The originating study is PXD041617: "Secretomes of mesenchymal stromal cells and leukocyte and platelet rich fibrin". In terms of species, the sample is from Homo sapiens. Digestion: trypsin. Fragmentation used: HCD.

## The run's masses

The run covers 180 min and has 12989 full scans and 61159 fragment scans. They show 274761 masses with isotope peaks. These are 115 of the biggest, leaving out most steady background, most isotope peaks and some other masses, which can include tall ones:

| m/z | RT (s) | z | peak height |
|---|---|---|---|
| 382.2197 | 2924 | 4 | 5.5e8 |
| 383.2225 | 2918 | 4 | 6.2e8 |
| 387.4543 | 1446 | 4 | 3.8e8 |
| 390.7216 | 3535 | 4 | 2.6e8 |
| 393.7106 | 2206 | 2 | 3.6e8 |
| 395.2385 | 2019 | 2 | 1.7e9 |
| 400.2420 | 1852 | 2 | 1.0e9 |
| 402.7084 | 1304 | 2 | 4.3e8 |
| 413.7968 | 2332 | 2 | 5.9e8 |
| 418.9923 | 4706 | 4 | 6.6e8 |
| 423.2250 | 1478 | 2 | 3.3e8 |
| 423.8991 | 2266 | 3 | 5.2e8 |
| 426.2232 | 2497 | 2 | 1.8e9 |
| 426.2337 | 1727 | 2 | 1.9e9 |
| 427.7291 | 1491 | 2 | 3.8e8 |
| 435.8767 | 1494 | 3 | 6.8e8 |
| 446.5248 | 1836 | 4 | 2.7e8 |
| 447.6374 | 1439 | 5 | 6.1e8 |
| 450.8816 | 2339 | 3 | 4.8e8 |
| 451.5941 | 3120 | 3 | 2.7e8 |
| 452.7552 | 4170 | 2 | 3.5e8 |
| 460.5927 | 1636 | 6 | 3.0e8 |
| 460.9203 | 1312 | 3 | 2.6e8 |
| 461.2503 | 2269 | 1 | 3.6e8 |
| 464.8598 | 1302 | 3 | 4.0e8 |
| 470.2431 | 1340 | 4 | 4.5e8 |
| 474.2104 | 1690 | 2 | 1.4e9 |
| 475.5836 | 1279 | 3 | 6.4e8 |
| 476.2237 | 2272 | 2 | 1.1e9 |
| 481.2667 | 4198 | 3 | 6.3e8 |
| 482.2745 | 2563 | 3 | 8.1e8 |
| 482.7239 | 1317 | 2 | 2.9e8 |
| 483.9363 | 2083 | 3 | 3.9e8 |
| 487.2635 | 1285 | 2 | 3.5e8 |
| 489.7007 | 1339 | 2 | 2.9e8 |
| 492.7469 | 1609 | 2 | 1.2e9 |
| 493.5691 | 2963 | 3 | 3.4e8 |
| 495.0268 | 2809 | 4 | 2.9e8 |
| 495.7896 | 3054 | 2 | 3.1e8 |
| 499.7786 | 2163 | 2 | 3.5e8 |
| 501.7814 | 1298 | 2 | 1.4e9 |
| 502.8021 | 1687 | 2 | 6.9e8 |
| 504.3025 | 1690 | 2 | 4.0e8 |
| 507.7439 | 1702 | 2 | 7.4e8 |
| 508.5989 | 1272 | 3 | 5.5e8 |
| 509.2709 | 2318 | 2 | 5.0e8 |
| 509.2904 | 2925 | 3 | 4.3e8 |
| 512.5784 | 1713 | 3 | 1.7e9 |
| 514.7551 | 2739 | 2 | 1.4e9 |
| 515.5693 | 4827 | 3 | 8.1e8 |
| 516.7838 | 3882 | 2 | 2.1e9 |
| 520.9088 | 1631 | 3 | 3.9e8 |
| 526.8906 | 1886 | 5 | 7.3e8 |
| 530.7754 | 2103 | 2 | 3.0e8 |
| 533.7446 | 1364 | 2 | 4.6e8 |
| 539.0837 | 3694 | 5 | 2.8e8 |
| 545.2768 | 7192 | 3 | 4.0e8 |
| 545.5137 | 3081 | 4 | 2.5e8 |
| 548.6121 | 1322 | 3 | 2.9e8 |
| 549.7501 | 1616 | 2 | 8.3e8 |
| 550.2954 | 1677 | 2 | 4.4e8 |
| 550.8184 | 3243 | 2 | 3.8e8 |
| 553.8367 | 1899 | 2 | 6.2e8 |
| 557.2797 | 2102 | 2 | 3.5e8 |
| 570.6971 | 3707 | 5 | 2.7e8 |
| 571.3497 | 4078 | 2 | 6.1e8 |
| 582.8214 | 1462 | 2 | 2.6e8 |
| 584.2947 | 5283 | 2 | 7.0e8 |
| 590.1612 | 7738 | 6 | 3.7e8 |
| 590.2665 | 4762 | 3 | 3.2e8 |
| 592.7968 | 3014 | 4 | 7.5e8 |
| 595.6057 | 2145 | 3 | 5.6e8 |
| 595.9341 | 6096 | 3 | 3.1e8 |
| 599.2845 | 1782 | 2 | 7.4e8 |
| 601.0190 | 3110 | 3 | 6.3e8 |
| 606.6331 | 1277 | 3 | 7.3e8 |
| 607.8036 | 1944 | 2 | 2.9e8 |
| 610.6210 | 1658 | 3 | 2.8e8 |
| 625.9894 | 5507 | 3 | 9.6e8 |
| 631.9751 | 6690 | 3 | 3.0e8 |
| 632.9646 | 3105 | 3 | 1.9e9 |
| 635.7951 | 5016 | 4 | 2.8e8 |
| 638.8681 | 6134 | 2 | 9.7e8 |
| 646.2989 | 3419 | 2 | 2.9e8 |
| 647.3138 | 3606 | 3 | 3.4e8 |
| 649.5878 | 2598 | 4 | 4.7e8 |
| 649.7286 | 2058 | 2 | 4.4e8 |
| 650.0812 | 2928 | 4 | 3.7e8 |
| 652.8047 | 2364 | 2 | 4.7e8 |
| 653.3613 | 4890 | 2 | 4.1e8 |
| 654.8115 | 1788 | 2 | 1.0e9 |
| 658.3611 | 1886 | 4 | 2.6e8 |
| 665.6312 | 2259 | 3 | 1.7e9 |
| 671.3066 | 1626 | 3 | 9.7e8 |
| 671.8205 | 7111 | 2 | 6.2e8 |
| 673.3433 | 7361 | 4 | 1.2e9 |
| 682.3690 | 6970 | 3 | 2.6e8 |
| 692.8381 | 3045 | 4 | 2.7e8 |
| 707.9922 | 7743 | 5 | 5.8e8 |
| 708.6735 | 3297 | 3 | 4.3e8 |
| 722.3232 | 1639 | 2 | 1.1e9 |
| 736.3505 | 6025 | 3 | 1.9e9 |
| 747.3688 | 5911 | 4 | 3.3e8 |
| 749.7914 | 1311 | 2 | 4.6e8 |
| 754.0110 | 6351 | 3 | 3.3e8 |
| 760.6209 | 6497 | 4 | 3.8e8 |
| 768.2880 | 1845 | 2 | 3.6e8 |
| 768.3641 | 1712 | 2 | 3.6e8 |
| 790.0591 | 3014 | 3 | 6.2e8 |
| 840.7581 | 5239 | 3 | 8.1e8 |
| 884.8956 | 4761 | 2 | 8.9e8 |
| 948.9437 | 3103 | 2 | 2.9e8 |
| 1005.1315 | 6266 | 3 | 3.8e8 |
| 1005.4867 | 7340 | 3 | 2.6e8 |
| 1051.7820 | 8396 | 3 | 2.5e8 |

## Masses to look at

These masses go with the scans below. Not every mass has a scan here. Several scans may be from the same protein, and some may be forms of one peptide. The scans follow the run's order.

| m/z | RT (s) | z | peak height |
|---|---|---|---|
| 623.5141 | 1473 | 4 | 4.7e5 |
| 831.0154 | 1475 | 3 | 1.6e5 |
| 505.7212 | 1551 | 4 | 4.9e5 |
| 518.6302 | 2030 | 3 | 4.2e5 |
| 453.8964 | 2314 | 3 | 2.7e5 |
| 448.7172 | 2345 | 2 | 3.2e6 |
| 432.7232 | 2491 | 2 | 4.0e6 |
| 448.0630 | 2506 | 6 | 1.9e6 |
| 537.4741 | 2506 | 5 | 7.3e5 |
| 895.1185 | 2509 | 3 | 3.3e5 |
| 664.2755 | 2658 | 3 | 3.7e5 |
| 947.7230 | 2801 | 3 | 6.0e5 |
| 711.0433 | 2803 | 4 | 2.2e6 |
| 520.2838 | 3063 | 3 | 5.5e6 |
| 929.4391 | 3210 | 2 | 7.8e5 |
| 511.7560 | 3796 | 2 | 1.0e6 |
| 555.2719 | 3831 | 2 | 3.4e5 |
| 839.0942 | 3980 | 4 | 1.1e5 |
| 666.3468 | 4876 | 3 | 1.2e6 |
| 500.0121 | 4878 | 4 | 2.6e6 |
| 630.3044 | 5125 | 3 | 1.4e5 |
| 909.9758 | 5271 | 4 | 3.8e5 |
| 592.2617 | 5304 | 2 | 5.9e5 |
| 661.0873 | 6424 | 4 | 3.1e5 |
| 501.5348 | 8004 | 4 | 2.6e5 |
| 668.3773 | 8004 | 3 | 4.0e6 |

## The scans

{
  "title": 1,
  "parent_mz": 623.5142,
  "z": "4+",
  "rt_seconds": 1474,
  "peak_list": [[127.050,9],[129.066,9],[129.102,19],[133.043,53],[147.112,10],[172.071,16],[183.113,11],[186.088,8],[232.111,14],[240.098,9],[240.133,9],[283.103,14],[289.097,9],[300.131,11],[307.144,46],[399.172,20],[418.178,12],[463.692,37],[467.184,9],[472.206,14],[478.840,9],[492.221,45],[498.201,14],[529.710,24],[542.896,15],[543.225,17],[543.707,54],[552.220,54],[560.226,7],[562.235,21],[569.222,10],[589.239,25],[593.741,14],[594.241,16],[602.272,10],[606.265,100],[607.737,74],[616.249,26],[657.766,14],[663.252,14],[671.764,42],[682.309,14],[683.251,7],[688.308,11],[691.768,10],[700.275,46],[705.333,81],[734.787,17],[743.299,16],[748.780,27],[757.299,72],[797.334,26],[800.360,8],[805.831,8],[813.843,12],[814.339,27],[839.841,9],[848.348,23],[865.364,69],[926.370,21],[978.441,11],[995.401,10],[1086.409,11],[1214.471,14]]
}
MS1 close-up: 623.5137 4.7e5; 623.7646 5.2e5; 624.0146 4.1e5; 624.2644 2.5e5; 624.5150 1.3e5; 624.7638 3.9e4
Plausible peptides:
1. HC(+57.02)RDIDEC(+57.02)QQGNLC(+57.02)VNGQC(+57.02)K (confident)
From: Latent-transforming growth factor beta-binding protein 1 (LTBP1, Q14766)
Identified fragments: 147.112 y1; 307.144 y2; 492.221 y4; 606.265 y5; 705.333 y6; 865.364 y7; 978.441 y8; 569.222 b4; 682.309 b5; 797.334 b6; 399.172 b6 2+; 926.370 b7; 463.692 b7 2+; 1086.409 b8; 543.707 b8 2+; 1214.471 b9; 607.737 b9 2+; 671.764 b10 2+; 700.275 b11 2+; 467.184 b11 3+; 757.299 b12 2+; 813.843 b13 2+; 542.896 b13 3+; 129.102 y1-H2O; 418.178 y3-NH3; 589.239 y5-NH3; 688.308 y6-NH3; 848.348 y7-NH3; 663.252 b10-NH3 2+; 691.768 b11-NH3 2+; 748.780 b12-NH3 2+; 172.071 int(GN); 186.088 int(QG); 289.097 int(C(+57.02)Q); 300.131 int(QGN); 133.043 immonium C(cam)

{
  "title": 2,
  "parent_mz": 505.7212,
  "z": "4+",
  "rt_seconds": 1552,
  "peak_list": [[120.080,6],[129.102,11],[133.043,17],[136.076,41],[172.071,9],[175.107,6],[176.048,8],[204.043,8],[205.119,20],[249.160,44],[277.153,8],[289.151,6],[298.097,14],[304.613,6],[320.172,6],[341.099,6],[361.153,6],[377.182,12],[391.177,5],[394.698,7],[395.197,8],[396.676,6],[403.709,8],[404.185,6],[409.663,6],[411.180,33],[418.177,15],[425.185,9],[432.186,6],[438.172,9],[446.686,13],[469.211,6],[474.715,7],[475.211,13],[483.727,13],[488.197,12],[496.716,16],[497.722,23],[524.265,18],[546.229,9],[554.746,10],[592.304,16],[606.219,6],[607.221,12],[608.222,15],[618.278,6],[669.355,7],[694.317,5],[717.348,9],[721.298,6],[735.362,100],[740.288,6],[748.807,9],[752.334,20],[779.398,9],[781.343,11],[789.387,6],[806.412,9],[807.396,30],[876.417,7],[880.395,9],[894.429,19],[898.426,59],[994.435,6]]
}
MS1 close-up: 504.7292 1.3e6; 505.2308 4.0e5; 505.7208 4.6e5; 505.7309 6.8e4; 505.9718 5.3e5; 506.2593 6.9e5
Plausible peptides:
1. IC(+57.02)HLPC(+57.02)MNGGQC(+57.02)SSRDK (confident)
From: Latent-transforming growth factor beta-binding protein 1 (LTBP1, Q14766)
Identified fragments: 592.304 y5; 752.334 y6; 880.395 y7; 469.211 y8 2+; 994.435 y9; 497.722 y9 2+; 554.746 y10 2+; 748.807 y13 2+; 411.180 b3; 524.265 b4; 781.343 b6; 391.177 b6 2+; 129.102 y1-H2O; 432.186 y7-NH3 2+; 546.229 y10-NH3 2+; 740.288 y13-NH3 2+; 133.043 immonium C(cam)

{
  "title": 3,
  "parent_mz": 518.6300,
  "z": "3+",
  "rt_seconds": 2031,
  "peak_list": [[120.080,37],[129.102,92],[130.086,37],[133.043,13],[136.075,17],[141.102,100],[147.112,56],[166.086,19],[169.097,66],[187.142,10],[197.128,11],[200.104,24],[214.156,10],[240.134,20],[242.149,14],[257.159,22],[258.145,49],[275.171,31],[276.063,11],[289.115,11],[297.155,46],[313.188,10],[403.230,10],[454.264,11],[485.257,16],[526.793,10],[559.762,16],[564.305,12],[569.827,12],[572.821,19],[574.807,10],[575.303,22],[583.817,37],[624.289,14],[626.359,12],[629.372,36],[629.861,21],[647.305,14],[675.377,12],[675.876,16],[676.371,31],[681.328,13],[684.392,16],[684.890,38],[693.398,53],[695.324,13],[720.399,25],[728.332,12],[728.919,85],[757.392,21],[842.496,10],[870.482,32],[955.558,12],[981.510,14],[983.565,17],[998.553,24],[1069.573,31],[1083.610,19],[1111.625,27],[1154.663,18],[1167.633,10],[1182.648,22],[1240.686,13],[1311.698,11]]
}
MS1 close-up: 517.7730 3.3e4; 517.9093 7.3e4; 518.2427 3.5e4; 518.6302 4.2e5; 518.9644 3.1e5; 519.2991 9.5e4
Plausible peptides:
1. PAQLAQRISSNIQK (confident)
From: Syntaxin-7 (STX7, O15400)
Identified fragments: 147.112 y1; 275.171 y2; 676.371 y6; 572.821 y10 2+; 629.372 y11 2+; 693.398 y12 2+; 728.919 y13 2+; 169.097 b2; 297.155 b3; 526.793 b10 2+; 583.817 b11 2+; 129.102 y1-H2O; 130.086 y1-NH3; 257.159 y2-H2O; 258.145 y2-NH3; 564.305 y10-NH3 2+; 1240.686 y11-NH3; 684.392 y12-H2O 2+; 684.890 y12-NH3 2+; 720.399 y13-NH3 2+; 574.807 b11-H2O 2+; 575.303 b11-NH3 2+; 141.102 a2; 200.104 int(AQ); 214.156 int(QL-CO); 242.149 int(QL); 289.115 int(SSN); 313.188 int(AQL)

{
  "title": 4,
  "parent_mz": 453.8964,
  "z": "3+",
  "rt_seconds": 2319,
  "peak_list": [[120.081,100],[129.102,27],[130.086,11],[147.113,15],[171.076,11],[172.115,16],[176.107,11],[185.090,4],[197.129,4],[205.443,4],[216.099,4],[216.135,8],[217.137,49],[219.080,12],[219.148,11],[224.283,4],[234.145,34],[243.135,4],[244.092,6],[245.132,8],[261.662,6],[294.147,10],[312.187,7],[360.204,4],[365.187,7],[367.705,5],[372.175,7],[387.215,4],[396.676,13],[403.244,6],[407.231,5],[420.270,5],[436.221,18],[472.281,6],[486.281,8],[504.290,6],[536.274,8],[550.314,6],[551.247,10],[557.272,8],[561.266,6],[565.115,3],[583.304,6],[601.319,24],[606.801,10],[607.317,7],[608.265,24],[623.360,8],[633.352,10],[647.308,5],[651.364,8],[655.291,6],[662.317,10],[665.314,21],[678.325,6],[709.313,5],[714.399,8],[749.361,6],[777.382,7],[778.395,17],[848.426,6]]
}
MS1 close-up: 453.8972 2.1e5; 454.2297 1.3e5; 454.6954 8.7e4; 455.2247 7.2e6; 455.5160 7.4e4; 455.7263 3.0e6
Plausible peptides:
1. FVRFTTGDAMSK (confident)
From: Coactosin-like protein (COTL1, Q14019)
Identified fragments: 147.113 y1; 234.145 y2; 365.187 y3; 436.221 y4; 551.247 y5; 608.265 y6; 709.313 y7; 557.272 y10 2+; 606.801 y11 2+; 403.244 b3; 550.314 b4; 651.364 b5; 129.102 y1-H2O; 130.086 y1-NH3; 216.135 y2-H2O; 396.676 y8-H2O 2+; 633.352 b5-H2O; 367.705 b6-H2O 2+; 219.148 a2; 623.360 a5; 219.080 int(MS); 244.092 int(GDA); 504.290 int(VRFT); 120.081 immonium F

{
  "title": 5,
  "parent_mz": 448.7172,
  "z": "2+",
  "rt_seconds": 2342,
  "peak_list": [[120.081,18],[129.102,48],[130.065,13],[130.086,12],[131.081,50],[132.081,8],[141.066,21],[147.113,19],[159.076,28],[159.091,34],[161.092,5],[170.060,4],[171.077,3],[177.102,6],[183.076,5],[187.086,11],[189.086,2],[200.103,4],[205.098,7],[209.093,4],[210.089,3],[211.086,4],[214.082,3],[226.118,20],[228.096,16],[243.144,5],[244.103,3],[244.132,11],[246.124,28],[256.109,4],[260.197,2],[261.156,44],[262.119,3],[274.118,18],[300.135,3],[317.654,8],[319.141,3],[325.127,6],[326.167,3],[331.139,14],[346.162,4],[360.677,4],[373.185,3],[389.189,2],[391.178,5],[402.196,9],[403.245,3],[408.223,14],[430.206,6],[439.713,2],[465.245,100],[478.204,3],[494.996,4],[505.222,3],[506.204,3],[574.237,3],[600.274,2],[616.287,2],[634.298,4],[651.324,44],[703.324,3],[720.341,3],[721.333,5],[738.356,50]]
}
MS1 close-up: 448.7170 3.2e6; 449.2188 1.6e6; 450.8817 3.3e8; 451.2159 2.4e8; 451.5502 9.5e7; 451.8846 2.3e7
Plausible peptides:
1. GTSWGFNK (confident)
From: Latent-transforming growth factor beta-binding protein 1 (LTBP1, Q14766)
Identified fragments: 147.113 y1; 261.156 y2; 408.223 y3; 465.245 y4; 651.324 y5; 326.167 y5 2+; 738.356 y6; 159.076 b2; 129.102 y1-H2O; 130.086 y1-NH3; 243.144 y2-H2O; 244.132 y2-NH3; 634.298 y5-NH3; 317.654 y5-NH3 2+; 720.341 y6-H2O; 721.333 y6-NH3; 360.677 y6-H2O 2+; 141.066 b2-H2O; 228.096 b3-H2O; 131.081 a2; 439.713 p-H2O 2+; 161.092 int(TS-CO); 171.077 int(TS-H2O); 177.102 int(GF-CO); 189.086 int(TS); 205.098 int(GF); 246.124 int(SW-CO); 256.109 int(SW-H2O); 262.119 int(FN); 274.118 int(SW); 319.141 int(GFN); 331.139 int(SWG); 391.178 int(WGF); 505.222 int(WGFN); 120.081 immonium F; 159.091 immonium W

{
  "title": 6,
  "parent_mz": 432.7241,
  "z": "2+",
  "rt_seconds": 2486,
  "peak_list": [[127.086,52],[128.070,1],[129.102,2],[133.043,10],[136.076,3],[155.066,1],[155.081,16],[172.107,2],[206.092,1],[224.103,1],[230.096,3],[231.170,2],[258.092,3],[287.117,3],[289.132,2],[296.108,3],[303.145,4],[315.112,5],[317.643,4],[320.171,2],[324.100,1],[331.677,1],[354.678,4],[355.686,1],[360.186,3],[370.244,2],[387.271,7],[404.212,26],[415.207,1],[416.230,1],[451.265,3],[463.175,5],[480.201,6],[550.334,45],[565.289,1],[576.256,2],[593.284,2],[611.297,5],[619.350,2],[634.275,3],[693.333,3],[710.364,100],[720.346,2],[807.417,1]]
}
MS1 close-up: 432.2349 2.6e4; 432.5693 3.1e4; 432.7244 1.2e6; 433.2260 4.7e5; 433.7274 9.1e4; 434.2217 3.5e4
Plausible peptides:
1. GPC(+57.02)YRLV (confident)
From: Latent-transforming growth factor beta-binding protein 1 (LTBP1, Q14766)
Identified fragments: 231.170 y2; 387.271 y3; 550.334 y4; 710.364 y5; 355.686 y5 2+; 807.417 y6; 404.212 y6 2+; 155.081 b2; 315.112 b3; 634.275 b5; 317.643 b5 2+; 370.244 y3-NH3; 693.333 y5-NH3; 127.086 a2; 287.117 a3; 230.096 int(PC(+57.02)-CO); 258.092 int(PC(+57.02)); 296.108 int(C(+57.02)Y-CO); 320.171 int(YR); 324.100 int(C(+57.02)Y); 480.201 int(C(+57.02)YR); 593.284 int(C(+57.02)YRL); 133.043 immonium C(cam); 136.076 immonium Y

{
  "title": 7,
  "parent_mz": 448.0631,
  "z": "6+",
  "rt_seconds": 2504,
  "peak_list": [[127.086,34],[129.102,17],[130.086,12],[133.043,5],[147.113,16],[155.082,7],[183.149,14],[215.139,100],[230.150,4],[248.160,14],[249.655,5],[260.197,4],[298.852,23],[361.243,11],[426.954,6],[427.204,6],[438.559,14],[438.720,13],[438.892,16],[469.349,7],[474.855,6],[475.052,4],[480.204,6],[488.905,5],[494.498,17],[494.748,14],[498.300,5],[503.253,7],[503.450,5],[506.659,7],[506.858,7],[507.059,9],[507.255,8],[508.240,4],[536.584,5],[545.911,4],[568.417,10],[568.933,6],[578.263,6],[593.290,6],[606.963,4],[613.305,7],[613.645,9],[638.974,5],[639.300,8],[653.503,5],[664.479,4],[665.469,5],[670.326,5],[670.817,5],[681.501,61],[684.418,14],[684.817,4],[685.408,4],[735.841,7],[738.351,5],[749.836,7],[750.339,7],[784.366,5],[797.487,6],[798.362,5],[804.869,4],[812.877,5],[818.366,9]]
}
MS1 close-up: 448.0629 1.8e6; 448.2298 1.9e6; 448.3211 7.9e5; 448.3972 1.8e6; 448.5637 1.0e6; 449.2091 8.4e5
Plausible peptides:
1. GPC(+57.02)YRLVSSGRQC(+57.02)MHPLSVHLTK (fairly confident)
From: Latent-transforming growth factor beta-binding protein 1 (LTBP1, Q14766)
Identified fragments: 147.113 y1; 248.160 y2; 361.243 y3; 498.300 y4; 249.655 y4 2+; 797.487 y7; 298.852 y8 3+; 613.305 y16 3+; 438.559 y22 6+; 155.082 b2; 129.102 y1-H2O; 130.086 y1-NH3; 230.150 y2-H2O; 818.366 b14-NH3 2+; 127.086 a2; 480.204 int(C(+57.02)YR); 133.043 immonium C(cam); 613.645 y16 3+ M+1

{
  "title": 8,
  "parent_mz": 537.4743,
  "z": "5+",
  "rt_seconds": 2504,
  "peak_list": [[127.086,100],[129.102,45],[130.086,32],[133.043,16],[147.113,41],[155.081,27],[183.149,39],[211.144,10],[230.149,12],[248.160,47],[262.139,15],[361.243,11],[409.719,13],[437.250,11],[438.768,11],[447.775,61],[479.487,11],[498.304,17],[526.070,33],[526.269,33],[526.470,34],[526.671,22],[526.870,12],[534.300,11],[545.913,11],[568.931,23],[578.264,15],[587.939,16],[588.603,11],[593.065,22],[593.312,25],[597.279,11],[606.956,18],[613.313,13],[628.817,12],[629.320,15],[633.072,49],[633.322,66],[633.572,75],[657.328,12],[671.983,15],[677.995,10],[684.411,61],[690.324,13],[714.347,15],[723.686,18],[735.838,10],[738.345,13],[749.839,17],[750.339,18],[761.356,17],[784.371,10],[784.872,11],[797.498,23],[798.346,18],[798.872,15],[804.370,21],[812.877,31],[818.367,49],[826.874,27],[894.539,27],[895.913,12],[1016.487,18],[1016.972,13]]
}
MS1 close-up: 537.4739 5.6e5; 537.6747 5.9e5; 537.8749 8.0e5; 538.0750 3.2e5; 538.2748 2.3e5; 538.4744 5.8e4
The same neutral mass as scan 7, at another charge and at about the same time. Recurring here: scan 7's b2, y1, y2, y3, y4, y7 and y16 3+.
Plausible peptides:
1. GPC(+57.02)YRLVSSGRQC(+57.02)MHPLSVHLTK (confident)
From: Latent-transforming growth factor beta-binding protein 1 (LTBP1, Q14766)
Identified fragments: 147.113 y1; 248.160 y2; 361.243 y3; 498.304 y4; 684.411 y6; 797.498 y7; 894.539 y8; 447.775 y8 2+; 613.313 y16 3+; 526.070 y22 5+; 155.081 b2; 761.356 b13 2+; 826.874 b14 2+; 597.279 b15 3+; 129.102 y1-H2O; 130.086 y1-NH3; 230.149 y2-H2O; 438.768 y8-H2O 2+; 818.367 b14-NH3 2+; 127.086 a2; 437.250 int(LSVH); 534.300 int(PLSVH); 133.043 immonium C(cam); 526.269 y22 5+ M+1; 526.470 y22 5+ M+2; 526.671 y22 5+ M+3

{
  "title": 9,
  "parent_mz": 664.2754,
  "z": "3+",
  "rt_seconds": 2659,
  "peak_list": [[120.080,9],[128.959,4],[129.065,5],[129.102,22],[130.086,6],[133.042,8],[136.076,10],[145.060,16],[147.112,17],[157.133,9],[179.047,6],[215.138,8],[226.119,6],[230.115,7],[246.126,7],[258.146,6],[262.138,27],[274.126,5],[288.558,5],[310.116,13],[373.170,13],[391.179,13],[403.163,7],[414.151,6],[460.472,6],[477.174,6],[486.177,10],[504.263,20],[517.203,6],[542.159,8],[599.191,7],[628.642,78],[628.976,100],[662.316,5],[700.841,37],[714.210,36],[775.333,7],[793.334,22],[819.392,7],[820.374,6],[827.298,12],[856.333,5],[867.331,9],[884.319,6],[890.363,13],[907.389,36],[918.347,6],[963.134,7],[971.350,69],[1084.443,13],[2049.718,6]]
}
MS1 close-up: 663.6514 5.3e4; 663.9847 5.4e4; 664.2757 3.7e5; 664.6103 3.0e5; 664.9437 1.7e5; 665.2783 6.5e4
Plausible peptides:
1. SGLGDHC(+57.02)EDINEC(+57.02)LEDK (confident)
From: Latent-transforming growth factor beta-binding protein 1 (LTBP1, Q14766)
Identified fragments: 147.112 y1; 262.138 y2; 391.179 y3; 504.263 y4; 793.334 y6; 907.389 y7; 867.331 y14 2+; 145.060 b2; 258.146 b3; 856.333 b8; 971.350 b9; 486.177 b9 2+; 1084.443 b10; 129.102 y1-H2O; 130.086 y1-NH3; 373.170 y3-H2O; 775.333 y6-H2O; 890.363 y7-NH3; 477.174 b9-H2O 2+; 310.116 int(GDH); 403.163 int(EC(+57.02)L); 517.203 int(INEC(+57.02)); 133.042 immonium C(cam)

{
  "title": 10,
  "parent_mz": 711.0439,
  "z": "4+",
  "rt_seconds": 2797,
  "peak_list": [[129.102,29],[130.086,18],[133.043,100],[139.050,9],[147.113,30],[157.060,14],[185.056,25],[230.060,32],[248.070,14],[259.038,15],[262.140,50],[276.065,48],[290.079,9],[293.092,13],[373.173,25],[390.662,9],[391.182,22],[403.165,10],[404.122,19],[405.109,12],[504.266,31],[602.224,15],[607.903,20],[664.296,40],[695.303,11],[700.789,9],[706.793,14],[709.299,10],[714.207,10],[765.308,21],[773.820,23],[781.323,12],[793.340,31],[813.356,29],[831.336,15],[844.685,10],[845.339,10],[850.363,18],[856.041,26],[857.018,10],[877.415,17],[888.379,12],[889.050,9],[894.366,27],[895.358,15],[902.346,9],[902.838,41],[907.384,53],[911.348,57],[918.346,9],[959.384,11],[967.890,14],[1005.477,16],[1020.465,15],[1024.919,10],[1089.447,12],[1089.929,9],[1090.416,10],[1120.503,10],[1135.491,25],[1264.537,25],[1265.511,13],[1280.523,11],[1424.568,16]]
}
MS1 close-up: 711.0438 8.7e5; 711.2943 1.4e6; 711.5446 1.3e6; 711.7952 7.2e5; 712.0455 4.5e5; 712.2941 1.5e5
Compared with scan 9, this peptide measures about 850.34 Da heavier. Shared peaks include scan 9's y1, y2, y3, y4, y6 and y7. Shifted by that mass, divided by the ion's charge: that scan's b9 2+ to 911.348 (b16 2+ here).
Plausible peptides:
1. C(+57.02)DQGYRASGLGDHC(+57.02)EDINEC(+57.02)LEDK (confident)
From: Latent-transforming growth factor beta-binding protein 1 (LTBP1, Q14766)
Identified fragments: 147.113 y1; 262.140 y2; 391.182 y3; 504.266 y4; 664.296 y5; 793.340 y6; 907.384 y7; 1020.465 y8; 1135.491 y9; 1264.537 y10; 1424.568 y11; 781.323 y12 2+; 813.356 y21 3+; 856.041 y22 3+; 276.065 b2; 404.122 b3; 390.662 b6 2+; 1280.523 b12; 709.299 b13 2+; 911.348 b16 2+; 607.903 b16 3+; 967.890 b17 2+; 1024.919 b18 2+; 1089.447 b19 2+; 129.102 y1-H2O; 130.086 y1-NH3; 373.173 y3-H2O; 700.789 b13-NH3 2+; 902.346 b16-H2O 2+; 902.838 b16-NH3 2+; 959.384 b17-NH3 2+; 133.043 a1; 248.070 a2; 706.793 p-NH3 4+; 290.079 int(C(+57.02)E); 403.165 int(EC(+57.02)L); 405.109 int(C(+57.02)ED)

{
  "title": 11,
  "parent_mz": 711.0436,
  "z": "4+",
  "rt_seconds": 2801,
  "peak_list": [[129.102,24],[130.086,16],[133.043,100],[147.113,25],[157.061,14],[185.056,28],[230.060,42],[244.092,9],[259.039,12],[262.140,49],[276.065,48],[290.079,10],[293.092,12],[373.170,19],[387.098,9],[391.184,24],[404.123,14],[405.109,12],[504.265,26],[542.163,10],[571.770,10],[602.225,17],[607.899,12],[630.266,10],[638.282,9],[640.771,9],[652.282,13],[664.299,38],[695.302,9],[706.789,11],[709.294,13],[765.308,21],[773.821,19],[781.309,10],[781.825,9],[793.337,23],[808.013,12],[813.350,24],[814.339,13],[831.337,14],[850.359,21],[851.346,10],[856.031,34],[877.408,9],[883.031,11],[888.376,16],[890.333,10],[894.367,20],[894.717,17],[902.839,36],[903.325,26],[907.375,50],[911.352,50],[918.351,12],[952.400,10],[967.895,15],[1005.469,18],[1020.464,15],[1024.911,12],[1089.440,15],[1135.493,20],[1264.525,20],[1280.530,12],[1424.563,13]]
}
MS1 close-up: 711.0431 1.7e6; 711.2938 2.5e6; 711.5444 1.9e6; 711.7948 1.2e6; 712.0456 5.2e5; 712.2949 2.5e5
Same precursor as scan 10 and at about the same time. Shared peaks include that scan's y7, y8, y9, y10, y11, y12 2+, y21 3+ and y22 3+.
Plausible peptides:
1. C(+57.02)DQGYRASGLGDHC(+57.02)EDINEC(+57.02)LEDK (confident)
From: Latent-transforming growth factor beta-binding protein 1 (LTBP1, Q14766)
Identified fragments: 147.113 y1; 262.140 y2; 391.184 y3; 504.265 y4; 664.299 y5; 793.337 y6; 907.375 y7; 1020.464 y8; 1135.493 y9; 1264.525 y10; 1424.563 y11; 781.309 y12 2+; 952.400 y16 2+; 813.350 y21 3+; 856.031 y22 3+; 894.367 y23 3+; 276.065 b2; 404.123 b3; 851.346 b7; 1280.530 b12; 640.771 b12 2+; 709.294 b13 2+; 911.352 b16 2+; 607.899 b16 3+; 967.895 b17 2+; 1024.911 b18 2+; 1089.440 b19 2+; 129.102 y1-H2O; 130.086 y1-NH3; 373.170 y3-H2O; 387.098 b3-NH3; 902.839 b16-NH3 2+; 133.043 a1; 706.789 p-NH3 4+; 244.092 int(DQ); 290.079 int(C(+57.02)E); 405.109 int(C(+57.02)ED); 542.163 int(DHC(+57.02)E)

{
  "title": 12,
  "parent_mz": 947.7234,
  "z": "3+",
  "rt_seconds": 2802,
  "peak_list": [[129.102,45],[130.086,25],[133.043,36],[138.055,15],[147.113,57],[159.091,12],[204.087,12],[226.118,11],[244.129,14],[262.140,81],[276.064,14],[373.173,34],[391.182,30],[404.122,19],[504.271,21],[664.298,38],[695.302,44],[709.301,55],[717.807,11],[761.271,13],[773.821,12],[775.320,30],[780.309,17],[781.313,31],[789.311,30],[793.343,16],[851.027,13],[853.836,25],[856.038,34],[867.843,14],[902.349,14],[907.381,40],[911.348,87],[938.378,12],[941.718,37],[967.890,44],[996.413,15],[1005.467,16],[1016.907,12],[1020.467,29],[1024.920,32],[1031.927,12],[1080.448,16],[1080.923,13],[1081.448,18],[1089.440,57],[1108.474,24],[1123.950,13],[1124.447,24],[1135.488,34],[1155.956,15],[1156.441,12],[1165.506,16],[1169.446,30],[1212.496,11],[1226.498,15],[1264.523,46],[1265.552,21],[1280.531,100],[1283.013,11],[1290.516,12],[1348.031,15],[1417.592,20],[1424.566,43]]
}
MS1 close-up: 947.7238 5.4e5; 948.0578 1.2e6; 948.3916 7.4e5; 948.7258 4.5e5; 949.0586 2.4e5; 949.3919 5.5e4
Same neutral mass as scan 10, in a different charge state and at about the same time. Recurring here: scan 10's y6, y7, y8, y9, y10, y11, y12 2+ and y22 3+.
Plausible peptides:
1. C(+57.02)DQGYRASGLGDHC(+57.02)EDINEC(+57.02)LEDK (confident)
From: Latent-transforming growth factor beta-binding protein 1 (LTBP1, Q14766)
Identified fragments: 147.113 y1; 262.140 y2; 391.182 y3; 504.271 y4; 664.298 y5; 793.343 y6; 907.381 y7; 1020.467 y8; 1135.488 y9; 1264.523 y10; 1424.566 y11; 781.313 y12 2+; 856.038 y22 3+; 276.064 b2; 404.122 b3; 780.309 b6; 938.378 b8; 1108.474 b10; 1165.506 b11; 1280.531 b12; 1417.592 b13; 709.301 b13 2+; 789.311 b14 2+; 853.836 b15 2+; 911.348 b16 2+; 967.890 b17 2+; 1024.920 b18 2+; 1089.440 b19 2+; 1169.446 b20 2+; 1290.516 b22 2+; 1348.031 b23 2+; 129.102 y1-H2O; 130.086 y1-NH3; 244.129 y2-H2O; 373.173 y3-H2O; 775.320 y6-H2O; 902.349 b16-H2O 2+; 1080.923 b19-NH3 2+; 133.043 a1; 941.718 p-H2O 3+

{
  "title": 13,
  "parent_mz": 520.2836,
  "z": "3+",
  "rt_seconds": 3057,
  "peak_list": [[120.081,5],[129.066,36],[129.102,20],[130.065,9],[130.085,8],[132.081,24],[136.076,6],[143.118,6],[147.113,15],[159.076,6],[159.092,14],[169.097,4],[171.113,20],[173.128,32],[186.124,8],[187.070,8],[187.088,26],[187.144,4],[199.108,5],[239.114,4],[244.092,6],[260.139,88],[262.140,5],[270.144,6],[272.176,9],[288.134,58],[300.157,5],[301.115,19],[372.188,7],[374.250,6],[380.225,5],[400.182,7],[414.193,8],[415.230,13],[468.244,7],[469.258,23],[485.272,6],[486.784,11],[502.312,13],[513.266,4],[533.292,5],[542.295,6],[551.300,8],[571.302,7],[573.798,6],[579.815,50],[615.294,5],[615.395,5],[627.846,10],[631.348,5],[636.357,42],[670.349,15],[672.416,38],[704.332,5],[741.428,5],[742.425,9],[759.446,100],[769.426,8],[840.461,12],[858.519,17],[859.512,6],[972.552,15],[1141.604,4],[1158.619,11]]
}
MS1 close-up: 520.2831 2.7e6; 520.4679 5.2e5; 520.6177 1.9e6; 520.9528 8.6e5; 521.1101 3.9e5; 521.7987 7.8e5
Plausible peptides:
1. TWIGENVSGLQRAK (confident)
From: Coactosin-like protein (COTL1, Q14019)
Identified fragments: 147.113 y1; 374.250 y3; 502.312 y4; 615.395 y5; 672.416 y6; 759.446 y7; 380.225 y7 2+; 858.519 y8; 972.552 y9; 486.784 y9 2+; 551.300 y10 2+; 1158.619 y11; 579.815 y11 2+; 636.357 y12 2+; 288.134 b2; 129.102 y1-H2O; 130.085 y1-NH3; 741.428 y7-H2O; 742.425 y7-NH3; 542.295 y10-H2O 2+; 1141.604 y11-NH3; 571.302 y11-NH3 2+; 627.846 y12-NH3 2+; 260.139 a2; 143.118 int(IG-CO); 159.076 int(GE-CO); 171.113 int(IG); 187.070 int(GE); 244.092 int(EN); 300.157 int(IGE); 301.115 int(GEN); 400.182 int(GENV); 159.092 immonium W

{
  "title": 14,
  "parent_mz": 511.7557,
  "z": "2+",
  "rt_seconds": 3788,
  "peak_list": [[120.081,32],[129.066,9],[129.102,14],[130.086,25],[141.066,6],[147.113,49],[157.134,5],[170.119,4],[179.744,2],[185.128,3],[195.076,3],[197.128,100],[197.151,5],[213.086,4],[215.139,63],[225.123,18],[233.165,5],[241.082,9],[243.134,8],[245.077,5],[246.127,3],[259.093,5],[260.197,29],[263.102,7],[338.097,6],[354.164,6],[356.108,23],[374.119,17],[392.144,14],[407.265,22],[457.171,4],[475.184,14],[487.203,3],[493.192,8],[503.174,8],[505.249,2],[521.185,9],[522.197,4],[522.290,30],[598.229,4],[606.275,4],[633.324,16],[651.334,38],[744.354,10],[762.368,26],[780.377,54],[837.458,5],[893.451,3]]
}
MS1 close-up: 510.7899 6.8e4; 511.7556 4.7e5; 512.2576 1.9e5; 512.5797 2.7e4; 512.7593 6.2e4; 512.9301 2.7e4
Plausible peptides:
1. ELEEDFIK (confident)
From: Coactosin-like protein (COTL1, Q14019)
Identified fragments: 147.113 y1; 260.197 y2; 407.265 y3; 522.290 y4; 651.334 y5; 780.377 y6; 243.134 b2; 129.102 y1-H2O; 130.086 y1-NH3; 633.324 y5-H2O; 762.368 y6-H2O; 225.123 b2-H2O; 354.164 b3-H2O; 215.139 a2; 241.082 int(EE-H2O); 245.077 int(ED); 259.093 int(EE); 263.102 int(DF); 356.108 int(EED-H2O); 374.119 int(EED); 392.144 int(EDF); 487.203 int(LEED); 521.185 int(EEDF); 120.081 immonium F

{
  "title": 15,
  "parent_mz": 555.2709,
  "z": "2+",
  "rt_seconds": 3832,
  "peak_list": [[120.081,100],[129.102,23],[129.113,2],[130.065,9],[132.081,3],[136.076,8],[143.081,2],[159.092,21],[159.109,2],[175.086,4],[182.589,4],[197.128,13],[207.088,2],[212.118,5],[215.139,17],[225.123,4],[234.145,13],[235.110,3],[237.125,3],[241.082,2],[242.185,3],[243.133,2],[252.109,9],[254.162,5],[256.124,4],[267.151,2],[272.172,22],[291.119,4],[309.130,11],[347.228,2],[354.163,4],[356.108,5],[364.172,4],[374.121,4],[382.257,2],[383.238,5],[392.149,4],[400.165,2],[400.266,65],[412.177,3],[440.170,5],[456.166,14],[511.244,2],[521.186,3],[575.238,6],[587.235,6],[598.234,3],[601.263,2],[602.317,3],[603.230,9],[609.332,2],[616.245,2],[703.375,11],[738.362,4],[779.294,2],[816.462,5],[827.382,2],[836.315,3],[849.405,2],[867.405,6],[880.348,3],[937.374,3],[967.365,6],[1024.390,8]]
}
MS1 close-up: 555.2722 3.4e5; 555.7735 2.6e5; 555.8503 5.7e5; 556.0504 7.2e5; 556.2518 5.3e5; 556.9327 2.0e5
Against scan 14, this peptide measures about 87.03 Da heavier. The peaks in common include scan 14's b2. Moved by the same mass: scan 14's y1 to 234.145 (y2 here), y2 to 347.228 (y3 here), y5 to 738.362 (y6 here), y6 to 867.405 (y7 here).
Plausible peptides:
1. ELEEDFIKS (fairly confident)
From: Coactosin-like protein (COTL1, Q14019)
Identified fragments: 234.145 y2; 347.228 y3; 738.362 y6; 867.405 y7; 243.133 b2; 616.245 b5; 849.405 y7-H2O; 225.123 b2-H2O; 354.163 b3-H2O; 598.234 b5-H2O; 215.139 a2; 356.108 int(EED-H2O); 374.121 int(EED); 521.186 int(EEDF); 120.081 immonium F

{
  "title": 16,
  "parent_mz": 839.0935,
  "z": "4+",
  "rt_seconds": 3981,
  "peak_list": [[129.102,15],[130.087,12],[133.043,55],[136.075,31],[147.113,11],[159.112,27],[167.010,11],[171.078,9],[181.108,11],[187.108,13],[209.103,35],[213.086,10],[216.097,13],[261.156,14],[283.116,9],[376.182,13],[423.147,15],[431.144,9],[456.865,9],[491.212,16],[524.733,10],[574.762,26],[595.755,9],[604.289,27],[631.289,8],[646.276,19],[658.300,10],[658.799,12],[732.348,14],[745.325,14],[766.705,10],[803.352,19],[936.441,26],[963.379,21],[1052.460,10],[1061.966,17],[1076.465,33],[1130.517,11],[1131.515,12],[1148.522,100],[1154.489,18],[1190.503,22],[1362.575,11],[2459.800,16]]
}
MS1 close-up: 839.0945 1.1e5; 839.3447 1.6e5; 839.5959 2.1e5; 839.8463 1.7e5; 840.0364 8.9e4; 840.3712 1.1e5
Plausible peptides:
1. SVC(+57.02)QRGDC(+57.02)INTAGSYDC(+57.02)TC(+57.02)PDGFQLDDNK (confident)
From: Latent-transforming growth factor beta-binding protein 1 (LTBP1, Q14766)
Identified fragments: 147.113 y1; 261.156 y2; 376.182 y3; 491.212 y4; 604.289 y5; 732.348 y6; 936.441 y8; 1148.522 y10; 574.762 y10 2+; 187.108 b2; 631.289 b5; 803.352 b7; 963.379 b8; 1076.465 b9; 1190.503 b10; 595.755 b10 2+; 646.276 b11 2+; 1362.575 b12; 129.102 y1-H2O; 130.087 y1-NH3; 1130.517 y10-H2O; 1131.515 y10-NH3; 745.325 b14-NH3 2+; 159.112 a2; 213.086 int(PD); 216.097 int(NT); 133.043 immonium C(cam); 136.075 immonium Y

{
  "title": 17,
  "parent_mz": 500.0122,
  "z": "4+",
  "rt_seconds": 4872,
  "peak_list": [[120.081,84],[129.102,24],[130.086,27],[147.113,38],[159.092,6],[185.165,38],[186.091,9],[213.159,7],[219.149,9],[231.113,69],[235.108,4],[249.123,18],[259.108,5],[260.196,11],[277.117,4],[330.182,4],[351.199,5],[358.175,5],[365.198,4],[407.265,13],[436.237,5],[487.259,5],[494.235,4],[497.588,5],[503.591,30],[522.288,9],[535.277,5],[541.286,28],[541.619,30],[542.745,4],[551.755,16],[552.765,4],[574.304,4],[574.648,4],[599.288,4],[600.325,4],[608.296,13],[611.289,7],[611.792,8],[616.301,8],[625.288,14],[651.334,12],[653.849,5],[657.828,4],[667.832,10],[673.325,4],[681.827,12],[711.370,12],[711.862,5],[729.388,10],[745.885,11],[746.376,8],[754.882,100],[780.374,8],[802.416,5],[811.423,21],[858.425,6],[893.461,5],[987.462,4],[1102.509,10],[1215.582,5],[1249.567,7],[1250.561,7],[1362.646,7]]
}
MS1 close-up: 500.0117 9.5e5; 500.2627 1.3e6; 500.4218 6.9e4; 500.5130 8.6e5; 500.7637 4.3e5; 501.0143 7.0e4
Against scan 14, the neutral mass is about 974.52 Da heavier. Recurring here: scan 14's y1, y2, y3, y4, y5 and y6.
Plausible peptides:
1. EFVISDRKELEEDFIK (confident)
From: Coactosin-like protein (COTL1, Q14019)
Identified fragments: 147.113 y1; 260.196 y2; 407.265 y3; 522.288 y4; 651.334 y5; 780.374 y6; 893.461 y7; 653.849 y10 2+; 436.237 y10 3+; 711.370 y11 2+; 754.882 y12 2+; 503.591 y12 3+; 811.423 y13 2+; 541.286 y13 3+; 574.304 y14 3+; 277.117 b2; 129.102 y1-H2O; 130.086 y1-NH3; 746.376 y12-NH3 2+; 802.416 y13-H2O 2+; 259.108 b2-H2O; 358.175 b3-H2O; 600.325 b10-H2O 2+; 249.123 a2; 185.165 int(VI-CO); 213.159 int(VI); 487.259 int(SDRK); 120.081 immonium F; 541.619 y13 3+ M+1

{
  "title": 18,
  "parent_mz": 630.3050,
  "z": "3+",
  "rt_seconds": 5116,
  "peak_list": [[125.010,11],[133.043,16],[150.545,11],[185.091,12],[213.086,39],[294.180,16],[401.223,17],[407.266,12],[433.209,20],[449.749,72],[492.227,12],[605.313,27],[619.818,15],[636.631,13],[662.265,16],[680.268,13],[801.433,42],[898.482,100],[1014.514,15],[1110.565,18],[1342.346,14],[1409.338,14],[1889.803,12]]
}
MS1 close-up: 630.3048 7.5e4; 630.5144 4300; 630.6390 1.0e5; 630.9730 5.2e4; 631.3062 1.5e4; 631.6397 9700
Plausible peptides:
1. PTFSSC(+57.02)VPDPPVISEEK (fairly confident)
From: Latent-transforming growth factor beta-binding protein 1 (LTBP1, Q14766)
Identified fragments: 492.227 y4; 605.313 y5; 801.433 y7; 401.223 y7 2+; 898.482 y8; 449.749 y8 2+; 1110.565 y10; 433.209 b4; 680.268 b6; 662.265 b6-H2O; 185.091 int(PD-CO); 213.086 int(PD); 294.180 int(PPV); 407.266 int(PPVI); 133.043 immonium C(cam)

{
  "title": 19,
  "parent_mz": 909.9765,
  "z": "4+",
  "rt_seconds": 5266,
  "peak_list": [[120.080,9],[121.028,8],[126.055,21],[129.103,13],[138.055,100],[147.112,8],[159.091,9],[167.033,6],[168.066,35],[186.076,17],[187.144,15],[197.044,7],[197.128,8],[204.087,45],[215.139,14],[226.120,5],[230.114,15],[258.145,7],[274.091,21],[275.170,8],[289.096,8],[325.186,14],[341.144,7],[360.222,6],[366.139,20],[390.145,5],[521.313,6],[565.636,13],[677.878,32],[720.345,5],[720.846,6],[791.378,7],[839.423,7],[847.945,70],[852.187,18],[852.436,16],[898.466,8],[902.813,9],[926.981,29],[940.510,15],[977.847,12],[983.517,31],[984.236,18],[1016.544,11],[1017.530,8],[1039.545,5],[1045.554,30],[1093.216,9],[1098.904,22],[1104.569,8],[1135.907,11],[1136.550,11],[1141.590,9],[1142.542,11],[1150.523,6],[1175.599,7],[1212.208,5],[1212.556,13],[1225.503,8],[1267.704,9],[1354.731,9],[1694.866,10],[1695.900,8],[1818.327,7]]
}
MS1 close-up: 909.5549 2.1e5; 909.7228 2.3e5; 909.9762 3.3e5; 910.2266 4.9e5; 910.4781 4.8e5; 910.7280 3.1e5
Plausible peptides:
1. ITQC(+57.02)SVEIQRTLNQLGTPQDSPELRQQLQQK (confident)
From: Syntaxin-7 (STX7, O15400)
Identified fragments: 147.112 y1; 275.170 y2; 521.313 y8 2+; 1267.704 y10; 1354.731 y11; 677.878 y11 2+; 1694.866 y14; 847.945 y14 2+; 565.636 y14 3+; 898.466 y15 2+; 926.981 y16 2+; 983.517 y17 2+; 1104.569 y19 2+; 902.813 y23 3+; 940.510 y24 3+; 1016.544 y26 3+; 1045.554 y27 3+; 1098.904 y28 3+; 1141.590 y29 3+; 215.139 b2; 129.103 y1-H2O; 258.145 y2-NH3; 839.423 y14-NH3 2+; 197.128 b2-H2O; 325.186 b3-H2O; 187.144 a2; 226.120 int(PQ); 230.114 int(TQ); 289.096 int(QC(+57.02)); 341.144 int(PQD); 390.145 int(TQC(+57.02))

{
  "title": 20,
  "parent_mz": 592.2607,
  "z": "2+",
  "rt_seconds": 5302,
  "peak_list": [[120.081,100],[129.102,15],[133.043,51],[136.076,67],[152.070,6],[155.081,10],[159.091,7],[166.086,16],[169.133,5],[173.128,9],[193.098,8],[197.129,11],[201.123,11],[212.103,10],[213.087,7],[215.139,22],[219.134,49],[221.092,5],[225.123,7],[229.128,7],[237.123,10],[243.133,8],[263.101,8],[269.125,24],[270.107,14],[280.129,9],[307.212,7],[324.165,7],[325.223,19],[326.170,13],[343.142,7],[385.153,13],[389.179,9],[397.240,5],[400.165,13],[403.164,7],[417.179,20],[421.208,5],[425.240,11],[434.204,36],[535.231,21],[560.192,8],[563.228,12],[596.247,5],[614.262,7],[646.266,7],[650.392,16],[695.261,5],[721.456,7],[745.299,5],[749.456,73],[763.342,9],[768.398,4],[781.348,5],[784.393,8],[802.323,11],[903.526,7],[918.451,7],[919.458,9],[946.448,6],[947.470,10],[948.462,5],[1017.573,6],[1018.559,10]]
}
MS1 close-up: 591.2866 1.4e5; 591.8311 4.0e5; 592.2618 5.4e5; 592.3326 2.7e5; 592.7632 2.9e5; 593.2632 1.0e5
Plausible peptides:
1. EIC(+57.02)PGGMGYTV (confident)
From: Latent-transforming growth factor beta-binding protein 1 (LTBP1, Q14766)
Identified fragments: 219.134 y2; 781.348 y8; 243.133 b2; 403.164 b3; 614.262 b6; 745.299 b7; 802.323 b8; 201.123 y2-H2O; 421.208 y4-H2O; 763.342 y8-H2O; 225.123 b2-H2O; 385.153 b3-H2O; 596.247 b6-H2O; 215.139 a2; 212.103 int(PGG); 343.142 int(PGGM); 400.165 int(PGGMG); 563.228 int(PGGMGY); 133.043 immonium C(cam); 136.076 immonium Y

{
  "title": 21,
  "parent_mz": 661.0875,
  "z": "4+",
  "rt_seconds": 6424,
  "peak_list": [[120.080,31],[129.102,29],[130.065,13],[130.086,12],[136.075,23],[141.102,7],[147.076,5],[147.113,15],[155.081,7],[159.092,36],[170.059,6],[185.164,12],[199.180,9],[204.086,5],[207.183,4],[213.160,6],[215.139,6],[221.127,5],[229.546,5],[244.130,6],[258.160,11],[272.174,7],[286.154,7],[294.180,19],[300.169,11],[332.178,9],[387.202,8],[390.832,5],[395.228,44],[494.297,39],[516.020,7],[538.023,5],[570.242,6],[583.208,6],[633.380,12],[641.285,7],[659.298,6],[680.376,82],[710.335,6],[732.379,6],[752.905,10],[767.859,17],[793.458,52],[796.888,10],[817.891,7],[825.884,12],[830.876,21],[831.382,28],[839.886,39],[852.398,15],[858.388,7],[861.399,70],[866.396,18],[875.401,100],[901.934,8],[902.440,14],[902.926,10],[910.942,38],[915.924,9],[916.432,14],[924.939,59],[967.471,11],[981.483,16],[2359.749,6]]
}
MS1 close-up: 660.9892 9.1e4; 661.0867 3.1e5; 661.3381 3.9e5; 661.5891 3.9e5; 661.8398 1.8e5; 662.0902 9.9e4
Plausible peptides:
1. EAC(+57.02)RAAYNLVRDDGSAVIWVTFK (confident)
From: Coactosin-like protein (COTL1, Q14019)
Identified fragments: 147.113 y1; 294.180 y2; 395.228 y3; 494.297 y4; 680.376 y5; 793.458 y6; 659.298 b6; 710.335 b12 2+; 767.859 b13 2+; 839.886 b15 2+; 875.401 b16 2+; 924.939 b17 2+; 981.483 b18 2+; 129.102 y1-H2O; 130.086 y1-NH3; 332.178 y5-NH3 2+; 570.242 b5-H2O; 641.285 b6-H2O; 830.876 b15-H2O 2+; 831.382 b15-NH3 2+; 866.396 b16-H2O 2+; 915.924 b17-H2O 2+; 916.432 b17-NH3 2+; 185.164 int(LV-CO); 213.160 int(LV); 258.160 int(WV-CO); 272.174 int(IW-CO); 286.154 int(WV); 300.169 int(IW); 387.202 int(WVT); 120.080 immonium F; 136.075 immonium Y; 159.092 immonium W

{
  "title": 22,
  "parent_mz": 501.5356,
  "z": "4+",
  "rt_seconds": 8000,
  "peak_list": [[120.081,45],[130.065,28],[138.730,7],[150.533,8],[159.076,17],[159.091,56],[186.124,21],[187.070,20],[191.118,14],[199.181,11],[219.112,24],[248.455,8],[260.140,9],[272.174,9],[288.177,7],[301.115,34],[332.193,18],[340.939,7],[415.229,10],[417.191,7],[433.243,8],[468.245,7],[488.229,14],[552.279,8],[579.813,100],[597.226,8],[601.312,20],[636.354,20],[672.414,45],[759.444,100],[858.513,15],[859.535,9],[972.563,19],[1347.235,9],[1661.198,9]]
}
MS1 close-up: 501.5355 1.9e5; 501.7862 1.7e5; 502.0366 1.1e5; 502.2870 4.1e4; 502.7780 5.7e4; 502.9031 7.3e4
Against scan 13, this peptide measures about 444.28 Da heavier. Shared peaks include scan 13's y6, y7, y8, y9, y11 2+ and y12 2+.
Plausible peptides:
1. FALITWIGENVSGLQRAK (fairly confident)
From: Coactosin-like protein (COTL1, Q14019)
Identified fragments: 672.414 y6; 759.444 y7; 858.513 y8; 972.563 y9; 579.813 y11 2+; 636.354 y12 2+; 219.112 b2; 332.193 b3; 191.118 a2; 159.076 int(GE-CO); 187.070 int(GE); 301.115 int(GEN); 120.081 immonium F; 159.091 immonium W

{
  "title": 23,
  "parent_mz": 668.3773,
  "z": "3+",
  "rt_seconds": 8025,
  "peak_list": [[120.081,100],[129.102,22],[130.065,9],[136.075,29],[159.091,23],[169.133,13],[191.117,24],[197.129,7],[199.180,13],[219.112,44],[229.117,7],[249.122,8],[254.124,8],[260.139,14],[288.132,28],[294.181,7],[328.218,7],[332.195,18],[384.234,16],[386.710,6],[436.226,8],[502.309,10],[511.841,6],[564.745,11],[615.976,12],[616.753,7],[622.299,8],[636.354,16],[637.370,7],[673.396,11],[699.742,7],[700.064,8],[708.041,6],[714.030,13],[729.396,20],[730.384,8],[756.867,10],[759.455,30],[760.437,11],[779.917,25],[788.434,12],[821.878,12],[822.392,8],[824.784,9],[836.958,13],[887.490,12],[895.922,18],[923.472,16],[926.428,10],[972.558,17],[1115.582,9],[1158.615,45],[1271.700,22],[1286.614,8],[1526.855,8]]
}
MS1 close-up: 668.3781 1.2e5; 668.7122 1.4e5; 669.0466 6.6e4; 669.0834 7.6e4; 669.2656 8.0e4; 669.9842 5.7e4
Same neutral mass as scan 22, at another charge and at about the same time. Shared peaks include that scan's b2, b3, y9 and y12 2+.
Plausible peptides:
1. FALITWIGENVSGLQRAK (confident)
From: Coactosin-like protein (COTL1, Q14019)
Identified fragments: 502.309 y4; 972.558 y9; 1158.615 y11; 1271.700 y12; 636.354 y12 2+; 729.396 y13 2+; 779.917 y14 2+; 219.112 b2; 332.195 b3; 129.102 y1-H2O; 191.117 a2; 260.139 int(TW-CO); 288.132 int(TW); 120.081 immonium F; 159.091 immonium W

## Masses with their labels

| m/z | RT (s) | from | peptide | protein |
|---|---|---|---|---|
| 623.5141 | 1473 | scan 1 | HC(+57.02)RDIDEC(+57.02)QQGNLC(+57.02)VNGQC(+57.02)K | LTBP1 |
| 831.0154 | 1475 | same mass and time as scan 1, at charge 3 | HC(+57.02)RDIDEC(+57.02)QQGNLC(+57.02)VNGQC(+57.02)K | LTBP1 |
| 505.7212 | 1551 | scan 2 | IC(+57.02)HLPC(+57.02)MNGGQC(+57.02)SSRDK | LTBP1 |
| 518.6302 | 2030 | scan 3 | PAQLAQRISSNIQK | STX7 |
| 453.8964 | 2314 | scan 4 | FVRFTTGDAMSK | COTL1 |
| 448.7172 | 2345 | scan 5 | GTSWGFNK | LTBP1 |
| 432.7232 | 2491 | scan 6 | GPC(+57.02)YRLV | LTBP1 |
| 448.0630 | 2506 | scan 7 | GPC(+57.02)YRLVSSGRQC(+57.02)MHPLSVHLTK | LTBP1 |
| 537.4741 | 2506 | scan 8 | GPC(+57.02)YRLVSSGRQC(+57.02)MHPLSVHLTK | LTBP1 |
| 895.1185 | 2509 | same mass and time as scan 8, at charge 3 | GPC(+57.02)YRLVSSGRQC(+57.02)MHPLSVHLTK | LTBP1 |
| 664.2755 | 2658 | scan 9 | SGLGDHC(+57.02)EDINEC(+57.02)LEDK | LTBP1 |
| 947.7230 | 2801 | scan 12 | C(+57.02)DQGYRASGLGDHC(+57.02)EDINEC(+57.02)LEDK | LTBP1 |
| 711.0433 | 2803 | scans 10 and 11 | C(+57.02)DQGYRASGLGDHC(+57.02)EDINEC(+57.02)LEDK | LTBP1 |
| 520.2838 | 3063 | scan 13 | TWIGENVSGLQRAK | COTL1 |
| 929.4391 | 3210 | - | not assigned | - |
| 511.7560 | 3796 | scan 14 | ELEEDFIK | COTL1 |
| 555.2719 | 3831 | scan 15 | ELEEDFIKS | COTL1 |
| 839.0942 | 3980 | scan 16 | SVC(+57.02)QRGDC(+57.02)INTAGSYDC(+57.02)TC(+57.02)PDGFQLDDNK | LTBP1 |
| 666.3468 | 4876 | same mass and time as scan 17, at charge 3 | EFVISDRKELEEDFIK | COTL1 |
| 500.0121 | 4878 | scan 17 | EFVISDRKELEEDFIK | COTL1 |
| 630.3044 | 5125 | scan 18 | PTFSSC(+57.02)VPDPPVISEEK | LTBP1 |
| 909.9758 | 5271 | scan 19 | ITQC(+57.02)SVEIQRTLNQLGTPQDSPELRQQLQQK | STX7 |
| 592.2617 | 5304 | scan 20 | EIC(+57.02)PGGMGYTV | LTBP1 |
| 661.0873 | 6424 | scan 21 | EAC(+57.02)RAAYNLVRDDGSAVIWVTFK | COTL1 |
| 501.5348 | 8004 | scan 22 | FALITWIGENVSGLQRAK | COTL1 |
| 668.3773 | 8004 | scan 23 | FALITWIGENVSGLQRAK | COTL1 |

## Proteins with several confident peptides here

- Scans 1, 2, 5, 6, 7, 8, 9, 10, 11, 12, 16, 18 and 20: 10 peptides of Latent-transforming growth factor beta-binding protein 1 (LTBP1, Q14766). These scans cover residues 402-418, 586-593, 660-699, 727-737, 1076-1095 and 1146-1198 of its 1721 residues.
- Scans 3 and 19: 2 peptides of Syntaxin-7 (STX7, O15400). These scans cover residues 11-55 of its 261 residues.
- Scans 4, 13, 14, 15, 17, 21, 22 and 23: 7 peptides of Coactosin-like protein (COTL1, Q14019). These scans cover residues 8-30, 61-72, 76-93 and 111-127 of its 142 residues.